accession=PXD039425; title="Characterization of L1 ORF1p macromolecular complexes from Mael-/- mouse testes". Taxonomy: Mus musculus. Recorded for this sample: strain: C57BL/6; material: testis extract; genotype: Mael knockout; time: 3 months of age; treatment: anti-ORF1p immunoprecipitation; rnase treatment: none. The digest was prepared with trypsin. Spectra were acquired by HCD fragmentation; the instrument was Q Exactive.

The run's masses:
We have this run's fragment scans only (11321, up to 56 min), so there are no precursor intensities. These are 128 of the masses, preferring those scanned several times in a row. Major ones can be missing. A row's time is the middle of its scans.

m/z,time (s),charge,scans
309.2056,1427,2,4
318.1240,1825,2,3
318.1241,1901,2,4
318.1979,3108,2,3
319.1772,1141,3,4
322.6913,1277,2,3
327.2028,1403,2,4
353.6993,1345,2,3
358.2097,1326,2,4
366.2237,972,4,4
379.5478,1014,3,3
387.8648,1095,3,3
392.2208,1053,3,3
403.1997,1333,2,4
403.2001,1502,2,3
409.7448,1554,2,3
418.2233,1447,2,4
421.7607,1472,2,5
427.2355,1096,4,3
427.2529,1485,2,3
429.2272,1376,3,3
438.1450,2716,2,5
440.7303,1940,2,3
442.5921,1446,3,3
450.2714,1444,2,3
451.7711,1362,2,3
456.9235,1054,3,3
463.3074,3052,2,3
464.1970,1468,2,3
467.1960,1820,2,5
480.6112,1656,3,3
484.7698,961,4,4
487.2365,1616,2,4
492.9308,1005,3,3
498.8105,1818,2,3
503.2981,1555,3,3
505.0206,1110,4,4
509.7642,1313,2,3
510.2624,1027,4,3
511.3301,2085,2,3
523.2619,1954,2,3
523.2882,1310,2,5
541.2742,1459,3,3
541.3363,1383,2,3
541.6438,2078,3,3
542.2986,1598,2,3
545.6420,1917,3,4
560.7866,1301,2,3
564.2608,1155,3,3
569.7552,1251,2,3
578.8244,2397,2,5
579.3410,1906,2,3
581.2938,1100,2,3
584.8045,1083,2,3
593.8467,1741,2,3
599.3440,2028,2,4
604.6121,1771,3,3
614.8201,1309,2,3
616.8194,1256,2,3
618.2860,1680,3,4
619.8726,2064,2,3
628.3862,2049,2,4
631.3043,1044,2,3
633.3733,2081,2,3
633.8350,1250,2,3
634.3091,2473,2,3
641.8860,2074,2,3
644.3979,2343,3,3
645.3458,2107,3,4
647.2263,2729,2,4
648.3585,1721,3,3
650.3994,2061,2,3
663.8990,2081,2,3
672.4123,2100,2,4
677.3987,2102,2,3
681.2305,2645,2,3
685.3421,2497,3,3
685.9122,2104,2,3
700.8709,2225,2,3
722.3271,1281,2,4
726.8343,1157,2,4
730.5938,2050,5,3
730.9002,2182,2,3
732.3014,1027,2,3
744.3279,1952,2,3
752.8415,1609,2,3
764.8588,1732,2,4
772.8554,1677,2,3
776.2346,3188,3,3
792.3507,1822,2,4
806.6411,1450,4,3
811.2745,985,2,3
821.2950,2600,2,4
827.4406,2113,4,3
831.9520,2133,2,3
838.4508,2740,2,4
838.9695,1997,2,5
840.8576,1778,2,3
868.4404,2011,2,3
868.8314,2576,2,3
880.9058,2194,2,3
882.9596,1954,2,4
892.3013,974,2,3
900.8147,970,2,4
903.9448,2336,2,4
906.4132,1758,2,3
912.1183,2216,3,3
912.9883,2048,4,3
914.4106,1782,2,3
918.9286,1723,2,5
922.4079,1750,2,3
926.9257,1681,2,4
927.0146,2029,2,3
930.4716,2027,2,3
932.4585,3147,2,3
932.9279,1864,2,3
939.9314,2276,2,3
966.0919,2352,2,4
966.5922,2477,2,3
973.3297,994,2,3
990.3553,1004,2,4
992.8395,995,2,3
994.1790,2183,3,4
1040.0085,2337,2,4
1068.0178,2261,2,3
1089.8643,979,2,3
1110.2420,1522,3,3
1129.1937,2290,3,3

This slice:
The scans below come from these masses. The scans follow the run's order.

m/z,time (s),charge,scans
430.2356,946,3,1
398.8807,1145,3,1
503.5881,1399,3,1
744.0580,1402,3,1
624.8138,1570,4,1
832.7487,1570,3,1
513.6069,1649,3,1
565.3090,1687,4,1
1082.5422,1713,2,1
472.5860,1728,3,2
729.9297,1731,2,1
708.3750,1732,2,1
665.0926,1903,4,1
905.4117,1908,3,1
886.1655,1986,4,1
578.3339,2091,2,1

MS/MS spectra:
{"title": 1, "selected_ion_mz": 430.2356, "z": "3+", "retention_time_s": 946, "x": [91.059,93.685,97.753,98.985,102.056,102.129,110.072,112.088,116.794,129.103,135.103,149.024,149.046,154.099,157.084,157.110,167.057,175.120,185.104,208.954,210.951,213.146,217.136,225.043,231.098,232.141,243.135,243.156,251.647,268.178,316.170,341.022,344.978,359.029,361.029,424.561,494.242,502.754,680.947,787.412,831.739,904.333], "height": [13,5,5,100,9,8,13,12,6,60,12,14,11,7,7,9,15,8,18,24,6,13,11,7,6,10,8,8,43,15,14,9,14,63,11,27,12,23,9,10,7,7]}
Best hit: KRPFEENRGR
Estimated confidence: firm, 99%
Labelled peaks: 251.647 (y4^2), 424.561 (precursor-NH3^3), 502.754 (y8^2), 268.178 (b2-NH3), 316.170 (y5^2), 494.242 (y8-NH3^2), 112.088 (imm(R-NH3)), 787.412 (b6), 232.141 (y2), 157.110 (y1-H2O), 102.056 (imm(E)), 175.120 (y1), 243.135 (y4-NH3^2)

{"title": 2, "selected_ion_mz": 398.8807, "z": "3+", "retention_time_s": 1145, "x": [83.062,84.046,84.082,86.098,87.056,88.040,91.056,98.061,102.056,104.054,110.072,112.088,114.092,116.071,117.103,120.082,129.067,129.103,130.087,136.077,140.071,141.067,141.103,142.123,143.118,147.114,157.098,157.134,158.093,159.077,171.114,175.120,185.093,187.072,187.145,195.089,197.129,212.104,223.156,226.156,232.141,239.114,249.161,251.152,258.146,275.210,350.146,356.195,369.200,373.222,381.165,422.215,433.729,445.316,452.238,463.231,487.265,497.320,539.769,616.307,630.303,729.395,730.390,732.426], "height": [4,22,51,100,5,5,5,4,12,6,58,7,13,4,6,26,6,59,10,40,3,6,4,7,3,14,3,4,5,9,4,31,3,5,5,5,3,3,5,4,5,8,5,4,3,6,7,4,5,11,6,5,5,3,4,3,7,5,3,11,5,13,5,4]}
Best hit: VQTHLENPTR
Estimated confidence: firm, 99%
Labelled peaks: 86.098 (imm(L/I)), 110.072 (imm(H)), 175.120 (y1), 84.046 (imm(E-H2O)), 729.395 (y6), 102.056 (imm(E)), 616.307 (y5), 373.222 (y3), 487.265 (y4), 112.088 (imm(R-NH3)), 87.056 (imm(N)), 158.093 (y1-NH3), 433.729 (y7^2), 356.195 (y3-NH3), 539.769 (y9-NH3^2)

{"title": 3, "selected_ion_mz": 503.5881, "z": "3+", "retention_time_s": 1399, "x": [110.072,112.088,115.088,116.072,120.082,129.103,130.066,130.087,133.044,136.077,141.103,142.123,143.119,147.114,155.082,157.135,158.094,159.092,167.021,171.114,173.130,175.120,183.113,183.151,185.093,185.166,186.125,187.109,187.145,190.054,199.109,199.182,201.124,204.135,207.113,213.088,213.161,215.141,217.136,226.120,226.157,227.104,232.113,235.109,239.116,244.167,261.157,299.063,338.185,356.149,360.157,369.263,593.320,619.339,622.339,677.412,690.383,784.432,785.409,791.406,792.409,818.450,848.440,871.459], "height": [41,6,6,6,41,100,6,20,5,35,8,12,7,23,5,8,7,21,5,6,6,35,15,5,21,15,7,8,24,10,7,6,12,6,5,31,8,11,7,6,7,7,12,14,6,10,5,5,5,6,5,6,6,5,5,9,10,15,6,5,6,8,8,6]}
Best hit: ITPDFSPETM[Oxidation]KAR
Estimated confidence: good, 90%
Labelled peaks: 120.082 (imm(F)), 175.120 (y1), 187.145 (a2), 784.432 (y7-CH4SO), 215.141 (b2), 848.440 (y7), 158.094 (y1-NH3), 112.088 (imm(R-NH3)), 871.459 (y8-CH4SO), 622.339 (y5)

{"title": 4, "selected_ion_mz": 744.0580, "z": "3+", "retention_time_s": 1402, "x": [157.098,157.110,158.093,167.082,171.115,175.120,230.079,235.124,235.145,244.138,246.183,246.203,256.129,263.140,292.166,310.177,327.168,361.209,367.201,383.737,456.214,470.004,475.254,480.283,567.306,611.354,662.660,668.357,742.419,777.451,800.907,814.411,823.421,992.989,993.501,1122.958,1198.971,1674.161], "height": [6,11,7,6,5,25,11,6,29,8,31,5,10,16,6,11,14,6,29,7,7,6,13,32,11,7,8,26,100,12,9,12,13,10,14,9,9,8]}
Best hit: RSPSRPLPEVTDEYKNDVK
Estimated confidence: good, 90%
Labelled peaks: 246.183 (y2), 668.357 (b12^2), 475.254 (y4), 814.411 (b14^2), 777.451 (b7-NH3), 567.306 (b5-NH3), 992.989 (b17^2), 244.138 (b2), 361.209 (y3)

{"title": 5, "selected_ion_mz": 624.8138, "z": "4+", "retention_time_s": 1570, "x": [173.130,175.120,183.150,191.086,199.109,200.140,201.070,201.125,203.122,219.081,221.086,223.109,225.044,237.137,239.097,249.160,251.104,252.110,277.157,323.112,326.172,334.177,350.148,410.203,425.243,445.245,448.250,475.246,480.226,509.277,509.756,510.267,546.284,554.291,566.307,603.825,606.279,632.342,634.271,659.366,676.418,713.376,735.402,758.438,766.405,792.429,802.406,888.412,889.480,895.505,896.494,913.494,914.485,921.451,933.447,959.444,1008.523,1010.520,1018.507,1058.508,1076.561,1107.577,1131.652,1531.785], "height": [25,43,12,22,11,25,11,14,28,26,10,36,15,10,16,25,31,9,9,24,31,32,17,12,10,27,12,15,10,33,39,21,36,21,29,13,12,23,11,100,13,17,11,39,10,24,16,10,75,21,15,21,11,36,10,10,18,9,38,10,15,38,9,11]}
Best hit: MSIASSHGGHPLDVPDHVIAYHR
Estimated confidence: firm, 99%
Labelled peaks: 659.366 (y5), 175.120 (y1), 758.438 (y6), 1107.577 (y9), 546.284 (y4), 326.172 (internal PLD), 219.081 (b2), 191.086 (a2), 895.505 (y7), 554.291 (y9^2), 350.148 (internal PDH), 475.246 (y3), 603.825 (y10^2), 448.250 (y7^2), 201.070 (b2-H2O), 766.405 (y13^2), 425.243 (internal PLDV), 1010.520 (y8), 252.110 (internal HGG)
Likely also present: VAYISFGPHAGK [z=2] - 334.177 (b3), 566.307 (y6), 713.376 (y7), 913.494 (y9), 1076.561 (y10)

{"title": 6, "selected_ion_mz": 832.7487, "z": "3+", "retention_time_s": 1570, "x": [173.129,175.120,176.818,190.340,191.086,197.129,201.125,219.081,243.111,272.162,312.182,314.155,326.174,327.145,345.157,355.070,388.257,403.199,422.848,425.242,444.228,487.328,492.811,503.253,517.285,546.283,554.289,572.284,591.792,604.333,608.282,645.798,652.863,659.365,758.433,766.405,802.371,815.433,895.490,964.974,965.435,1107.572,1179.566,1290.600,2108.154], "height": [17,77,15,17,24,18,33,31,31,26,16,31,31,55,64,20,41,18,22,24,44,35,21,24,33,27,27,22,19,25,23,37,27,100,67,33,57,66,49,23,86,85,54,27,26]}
The same neutral mass as scan 5, in a different charge state and at about the same time. Recurring here: that scan's y1, y4, y5, y6, y7, y9, y9^2 and y13^2.
Best hit: MSIASSHGGHPLDVPDHVIAYHR
Estimated confidence: firm, 99%
Labelled peaks: 659.365 (y5), 965.435 (b10), 1107.572 (y9), 175.120 (y1), 758.433 (y6), 895.490 (y7), 645.798 (b13^2), 201.125 (internal SI), 766.405 (y13^2), 314.155 (b3-H2O), 219.081 (b2), 326.174 (internal PLD), 1290.600 (b13), 546.283 (y4), 554.289 (y9^2), 272.162 (internal SIA), 191.086 (a2), 425.242 (internal PLDV), 197.129 (internal VP), 403.199 (b4), 173.129 (internal SI-CO), 312.182 (y2)

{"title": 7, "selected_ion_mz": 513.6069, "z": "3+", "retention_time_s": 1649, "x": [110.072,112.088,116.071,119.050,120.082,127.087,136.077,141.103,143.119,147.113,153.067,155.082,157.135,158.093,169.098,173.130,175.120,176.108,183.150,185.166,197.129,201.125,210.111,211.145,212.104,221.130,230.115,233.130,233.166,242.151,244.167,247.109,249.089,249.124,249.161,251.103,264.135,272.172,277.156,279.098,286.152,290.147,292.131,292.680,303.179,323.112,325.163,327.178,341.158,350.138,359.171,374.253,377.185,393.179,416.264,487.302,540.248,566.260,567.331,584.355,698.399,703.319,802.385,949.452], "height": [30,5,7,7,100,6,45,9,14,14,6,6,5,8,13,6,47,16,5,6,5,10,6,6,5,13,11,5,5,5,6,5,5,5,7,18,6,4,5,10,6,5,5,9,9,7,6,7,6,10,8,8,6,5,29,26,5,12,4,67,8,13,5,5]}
Best hit: FTQYLSTNPALQR
Estimated confidence: firm, 99%
Labelled peaks: 120.082 (imm(F)), 584.355 (y5), 175.120 (y1), 136.077 (imm(Y)), 416.264 (y3), 487.302 (y4), 169.098 (internal PA), 221.130 (a2), 230.115 (internal TQ), 201.125 (internal LS), 303.179 (y2), 141.103 (internal PA-CO), 292.680 (y5^2), 359.171 (b3-H2O), 698.399 (y6), 158.093 (y1-NH3), 249.161 (internal YL-CO), 377.185 (b3), 264.135 (internal QY-CO), 173.130 (internal LS-CO), 286.152 (y2-NH3), 292.131 (internal QY), 540.248 (b4), 393.179 (internal TQY), 249.124 (b2), 212.104 (internal NP), 277.156 (internal YL), 242.151 (internal LQ), 112.088 (imm(R-NH3)), 567.331 (y5-NH3)

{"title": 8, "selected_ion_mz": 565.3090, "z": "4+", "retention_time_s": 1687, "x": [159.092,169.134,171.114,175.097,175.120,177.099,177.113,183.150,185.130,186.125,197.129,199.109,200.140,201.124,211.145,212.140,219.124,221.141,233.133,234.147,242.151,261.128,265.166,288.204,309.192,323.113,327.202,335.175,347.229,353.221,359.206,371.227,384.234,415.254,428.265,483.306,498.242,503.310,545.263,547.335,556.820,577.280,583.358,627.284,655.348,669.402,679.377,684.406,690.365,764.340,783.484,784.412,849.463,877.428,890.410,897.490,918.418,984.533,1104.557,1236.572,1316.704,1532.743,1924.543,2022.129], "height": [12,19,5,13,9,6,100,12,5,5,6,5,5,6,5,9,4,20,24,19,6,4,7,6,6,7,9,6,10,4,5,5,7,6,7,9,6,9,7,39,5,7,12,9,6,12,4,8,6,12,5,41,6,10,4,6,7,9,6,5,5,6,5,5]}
Best hit: M[Oxidation]ITAKPGKTPIQVLHEYGMK
Estimated confidence: good, 90%
Labelled peaks: 233.133 (a2), 764.340 (y6), 877.428 (y7), 627.284 (y5), 1104.557 (y9), 849.463 (y15^2), 498.242 (y4), 197.129 (b2-CH4SO), 335.175 (y3), 261.128 (b2)

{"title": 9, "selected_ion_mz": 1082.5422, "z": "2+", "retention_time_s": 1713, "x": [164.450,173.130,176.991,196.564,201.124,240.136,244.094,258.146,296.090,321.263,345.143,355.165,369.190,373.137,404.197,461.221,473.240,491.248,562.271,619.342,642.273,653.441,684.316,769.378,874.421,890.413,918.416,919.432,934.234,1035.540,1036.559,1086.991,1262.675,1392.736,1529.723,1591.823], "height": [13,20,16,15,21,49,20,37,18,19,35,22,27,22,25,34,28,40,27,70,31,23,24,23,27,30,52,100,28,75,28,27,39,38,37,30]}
Best hit: ISGAEDSIENIDTTVKENTK
Estimated confidence: good, 90%
Labelled peaks: 1035.540 (y9), 619.342 (y5), 240.136 (b3-H2O), 491.248 (y4), 258.146 (b3), 345.143 (internal ENT), 642.273 (b7-H2O), 1591.823 (y14), 473.240 (y4-H2O), 373.137 (internal GAED), 201.124 (b2), 173.130 (a2)

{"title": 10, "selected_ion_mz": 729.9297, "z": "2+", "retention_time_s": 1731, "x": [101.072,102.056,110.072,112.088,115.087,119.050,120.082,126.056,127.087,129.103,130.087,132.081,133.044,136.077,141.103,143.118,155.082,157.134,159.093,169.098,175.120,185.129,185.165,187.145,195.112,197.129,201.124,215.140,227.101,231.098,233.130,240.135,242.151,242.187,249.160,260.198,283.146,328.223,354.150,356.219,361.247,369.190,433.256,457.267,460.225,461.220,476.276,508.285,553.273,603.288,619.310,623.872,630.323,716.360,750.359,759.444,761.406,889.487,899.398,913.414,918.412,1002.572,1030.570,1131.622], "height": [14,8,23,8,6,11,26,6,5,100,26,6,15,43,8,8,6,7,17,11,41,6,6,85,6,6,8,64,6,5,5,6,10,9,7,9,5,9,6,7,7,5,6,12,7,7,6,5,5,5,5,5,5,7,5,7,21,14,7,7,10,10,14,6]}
Best hit: TILELKGEVDTIK
Estimated confidence: firm, 99%
Labelled peaks: 129.103 (y1-H2O), 187.145 (a2), 215.140 (b2), 130.087 (y1-NH3), 761.406 (y7), 889.487 (y8), 457.267 (b4), 1002.572 (y9), 260.198 (y2), 328.223 (b3), 242.187 (y2-H2O), 102.056 (imm(E)), 356.219 (internal ILE), 361.247 (y3), 476.276 (y4), 197.129 (b2-H2O), 1131.622 (y10)

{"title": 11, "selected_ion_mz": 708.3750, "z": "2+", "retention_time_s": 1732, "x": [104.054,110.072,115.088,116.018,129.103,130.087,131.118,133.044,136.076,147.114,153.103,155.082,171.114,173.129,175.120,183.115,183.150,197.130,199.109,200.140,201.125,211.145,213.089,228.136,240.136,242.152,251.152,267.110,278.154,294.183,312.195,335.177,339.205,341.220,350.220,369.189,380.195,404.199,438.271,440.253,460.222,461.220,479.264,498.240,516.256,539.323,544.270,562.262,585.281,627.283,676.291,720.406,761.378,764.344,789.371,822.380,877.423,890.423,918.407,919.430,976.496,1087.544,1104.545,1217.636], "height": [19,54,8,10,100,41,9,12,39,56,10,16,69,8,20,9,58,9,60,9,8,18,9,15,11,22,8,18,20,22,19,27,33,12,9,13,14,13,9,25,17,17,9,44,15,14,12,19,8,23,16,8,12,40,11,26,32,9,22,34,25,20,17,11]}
Relative to scan 8, the neutral mass is about 842.47 Da lighter. The peaks in common include scan 8's y3, y4, y5, y6 and y7.
Best hit: TPIQVLHEYGMK
Estimated confidence: firm, 99%
Labelled peaks: 129.103 (y1-H2O), 171.114 (a2), 199.109 (b2), 183.150 (internal PI-CO), 147.114 (y1), 110.072 (imm(H)), 498.240 (y4), 130.087 (y1-NH3), 764.344 (y6), 136.076 (imm(Y)), 339.205 (internal PIQ), 877.423 (y7), 335.177 (y3), 976.496 (y8), 440.253 (b4), 627.283 (y5), 242.152 (internal IQ), 294.183 (b3-H2O), 278.154 (y2), 312.195 (b3), 104.054 (imm(M)), 211.145 (internal PI), 267.110 (internal HE), 228.136 (internal QV), 380.195 (internal LHE), 539.323 (b5), 341.220 (internal IQV), 544.270 (y9-NH3^2), 1217.636 (y10), 438.271 (internal PIQV), 479.264 (internal VLHE), 200.140 (internal QV-CO), 350.220 (internal VLH), 251.152 (internal LH)

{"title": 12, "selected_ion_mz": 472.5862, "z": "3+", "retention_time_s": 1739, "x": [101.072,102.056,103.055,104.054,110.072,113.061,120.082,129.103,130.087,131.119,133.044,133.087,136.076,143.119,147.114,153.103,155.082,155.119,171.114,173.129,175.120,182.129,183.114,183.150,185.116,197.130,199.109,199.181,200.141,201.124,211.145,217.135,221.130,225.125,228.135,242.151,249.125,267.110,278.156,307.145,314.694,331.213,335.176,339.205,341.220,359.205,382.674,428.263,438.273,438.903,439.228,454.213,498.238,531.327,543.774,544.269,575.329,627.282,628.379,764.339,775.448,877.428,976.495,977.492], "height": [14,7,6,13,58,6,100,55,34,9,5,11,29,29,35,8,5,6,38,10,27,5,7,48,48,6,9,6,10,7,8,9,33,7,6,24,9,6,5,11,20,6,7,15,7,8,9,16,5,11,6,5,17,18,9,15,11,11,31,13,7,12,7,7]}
The same neutral mass as scan 11, in a different charge state and at about the same time. Shared peaks include that scan's y1, y2, y3, y4, y5, y6, y7 and y8.
Best hit: TPIQVLHEYGMK
Estimated confidence: firm, 99%
Labelled peaks: 110.072 (imm(H)), 129.103 (y1-H2O), 171.114 (a2), 147.114 (y1), 130.087 (y1-NH3), 136.076 (imm(Y)), 498.238 (y4), 339.205 (internal PIQ), 544.269 (y9-NH3^2), 101.072 (imm(Q)), 764.339 (y6), 104.054 (imm(M)), 877.428 (y7), 438.903 (y11^3), 627.282 (y5), 382.674 (y6^2), 199.109 (b2), 543.774 (y9-H2O^2), 977.492 (y8+i), 102.056 (imm(E)), 335.176 (y3), 341.220 (internal IQV), 976.495 (y8), 278.156 (y2), 438.273 (internal PIQV)

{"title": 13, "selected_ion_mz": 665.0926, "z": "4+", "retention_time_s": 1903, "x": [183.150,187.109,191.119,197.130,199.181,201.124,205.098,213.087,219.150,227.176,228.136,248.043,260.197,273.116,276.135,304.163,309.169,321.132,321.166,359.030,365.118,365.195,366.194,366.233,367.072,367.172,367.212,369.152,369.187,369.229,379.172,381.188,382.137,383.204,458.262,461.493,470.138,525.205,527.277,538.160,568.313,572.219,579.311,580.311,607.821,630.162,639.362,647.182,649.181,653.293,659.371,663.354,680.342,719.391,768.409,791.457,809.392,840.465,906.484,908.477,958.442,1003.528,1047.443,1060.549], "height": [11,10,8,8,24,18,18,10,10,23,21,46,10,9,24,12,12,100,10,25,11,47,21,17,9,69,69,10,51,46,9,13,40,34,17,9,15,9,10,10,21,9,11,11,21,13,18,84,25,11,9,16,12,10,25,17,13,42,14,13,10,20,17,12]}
Best hit: AVGSSPMGSSEGLLGLGPGPN[Deamidated]GHSHLLK
Estimated confidence: good, 90%
Labelled peaks: 607.821 (y12^2), 228.136 (b3), 1003.528 (y9), 791.457 (y7), 1047.443 (b12), 906.484 (y8), 1060.549 (y10), 579.311 (y11^2), 260.197 (y2)

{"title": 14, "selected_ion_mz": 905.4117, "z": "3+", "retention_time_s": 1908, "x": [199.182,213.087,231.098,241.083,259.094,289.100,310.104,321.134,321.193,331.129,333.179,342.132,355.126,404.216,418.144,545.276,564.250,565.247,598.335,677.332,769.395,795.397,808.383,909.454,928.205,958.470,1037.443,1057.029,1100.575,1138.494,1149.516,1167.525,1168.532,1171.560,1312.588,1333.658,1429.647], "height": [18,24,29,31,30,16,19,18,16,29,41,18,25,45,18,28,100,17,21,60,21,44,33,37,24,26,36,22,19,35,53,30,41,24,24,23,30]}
Best hit: EENPTVRPEDYVFTDNMIC[Carbamidomethyl]AGEK
Estimated confidence: firm, 99%
Labelled peaks: 564.250 (y5), 677.332 (y6), 1149.516 (b10-H2O), 404.216 (y4), 1168.532 (b10+i), 333.179 (y3), 1037.443 (y9), 1138.494 (y10), 808.383 (y7), 241.083 (b2-H2O), 259.094 (b2), 1167.525 (b10), 231.098 (a2), 331.129 (internal TDN), 355.126 (b3-H2O), 1312.588 (b11-H2O), 1171.560 (y20^2), 342.132 (internal PED), 418.144 (internal C[Carbamidomethyl]AGE), 289.100 (internal C[Carbamidomethyl]AG)

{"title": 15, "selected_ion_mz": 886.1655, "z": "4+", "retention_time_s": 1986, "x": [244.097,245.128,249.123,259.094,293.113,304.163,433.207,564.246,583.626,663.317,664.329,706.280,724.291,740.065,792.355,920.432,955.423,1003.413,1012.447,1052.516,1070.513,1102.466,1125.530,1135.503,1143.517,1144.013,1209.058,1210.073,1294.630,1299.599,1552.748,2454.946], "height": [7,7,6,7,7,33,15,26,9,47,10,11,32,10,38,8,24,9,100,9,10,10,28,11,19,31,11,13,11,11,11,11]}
Best hit: EAEEQHPEAVNWEDRPSTPTILGYEVMEER
Estimated confidence: good, 90%
Labelled peaks: 1012.447 (y8), 663.317 (y5), 792.355 (y6), 304.163 (y2), 724.291 (b6), 1144.013 (b20-NH3^2), 1125.530 (y9), 564.246 (y4), 955.423 (y7), 1143.517 (b20-H2O^2), 433.207 (y3), 1209.058 (b21^2), 706.280 (b6-H2O), 1003.413 (b9-H2O), 1052.516 (y18-H2O^2), 293.113 (internal YE), 259.094 (internal EE)

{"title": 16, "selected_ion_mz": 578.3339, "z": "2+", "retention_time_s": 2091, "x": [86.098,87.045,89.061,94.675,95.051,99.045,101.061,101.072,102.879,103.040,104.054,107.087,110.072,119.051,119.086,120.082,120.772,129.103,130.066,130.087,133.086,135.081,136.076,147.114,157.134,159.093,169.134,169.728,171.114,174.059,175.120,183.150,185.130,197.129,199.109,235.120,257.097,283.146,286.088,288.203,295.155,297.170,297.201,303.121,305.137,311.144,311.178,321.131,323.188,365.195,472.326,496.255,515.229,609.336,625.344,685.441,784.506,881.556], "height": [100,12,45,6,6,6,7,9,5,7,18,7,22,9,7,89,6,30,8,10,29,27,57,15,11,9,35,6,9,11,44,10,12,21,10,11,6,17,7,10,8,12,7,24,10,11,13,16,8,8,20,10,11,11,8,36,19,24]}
Best hit: [Acetyl]-MTPVNVALIR
Estimated confidence: firm, 99%
Labelled peaks: 86.098 (imm(L/I)), 175.120 (y1), 685.441 (y6), 881.556 (y8), 472.326 (y4), 784.506 (y7), 104.054 (imm(M)), 174.059 (b1), 288.203 (y2), 257.097 (b2-H2O)

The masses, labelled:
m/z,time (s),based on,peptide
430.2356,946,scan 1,KRPFEENRGR
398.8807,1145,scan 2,VQTHLENPTR
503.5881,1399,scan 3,ITPDFSPETM[Oxidation]KAR
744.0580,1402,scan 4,RSPSRPLPEVTDEYKNDVK
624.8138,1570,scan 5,MSIASSHGGHPLDVPDHVIAYHR
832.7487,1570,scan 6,MSIASSHGGHPLDVPDHVIAYHR
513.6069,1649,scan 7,FTQYLSTNPALQR
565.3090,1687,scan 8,M[Oxidation]ITAKPGKTPIQVLHEYGMK
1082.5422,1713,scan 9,ISGAEDSIENIDTTVKENTK
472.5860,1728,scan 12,TPIQVLHEYGMK
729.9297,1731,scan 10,TILELKGEVDTIK
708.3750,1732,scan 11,TPIQVLHEYGMK
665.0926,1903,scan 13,AVGSSPMGSSEGLLGLGPGPN[Deamidated]GHSHLLK
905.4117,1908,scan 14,EENPTVRPEDYVFTDNMIC[Carbamidomethyl]AGEK
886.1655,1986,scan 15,EAEEQHPEAVNWEDRPSTPTILGYEVMEER
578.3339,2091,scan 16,[Acetyl]-MTPVNVALIR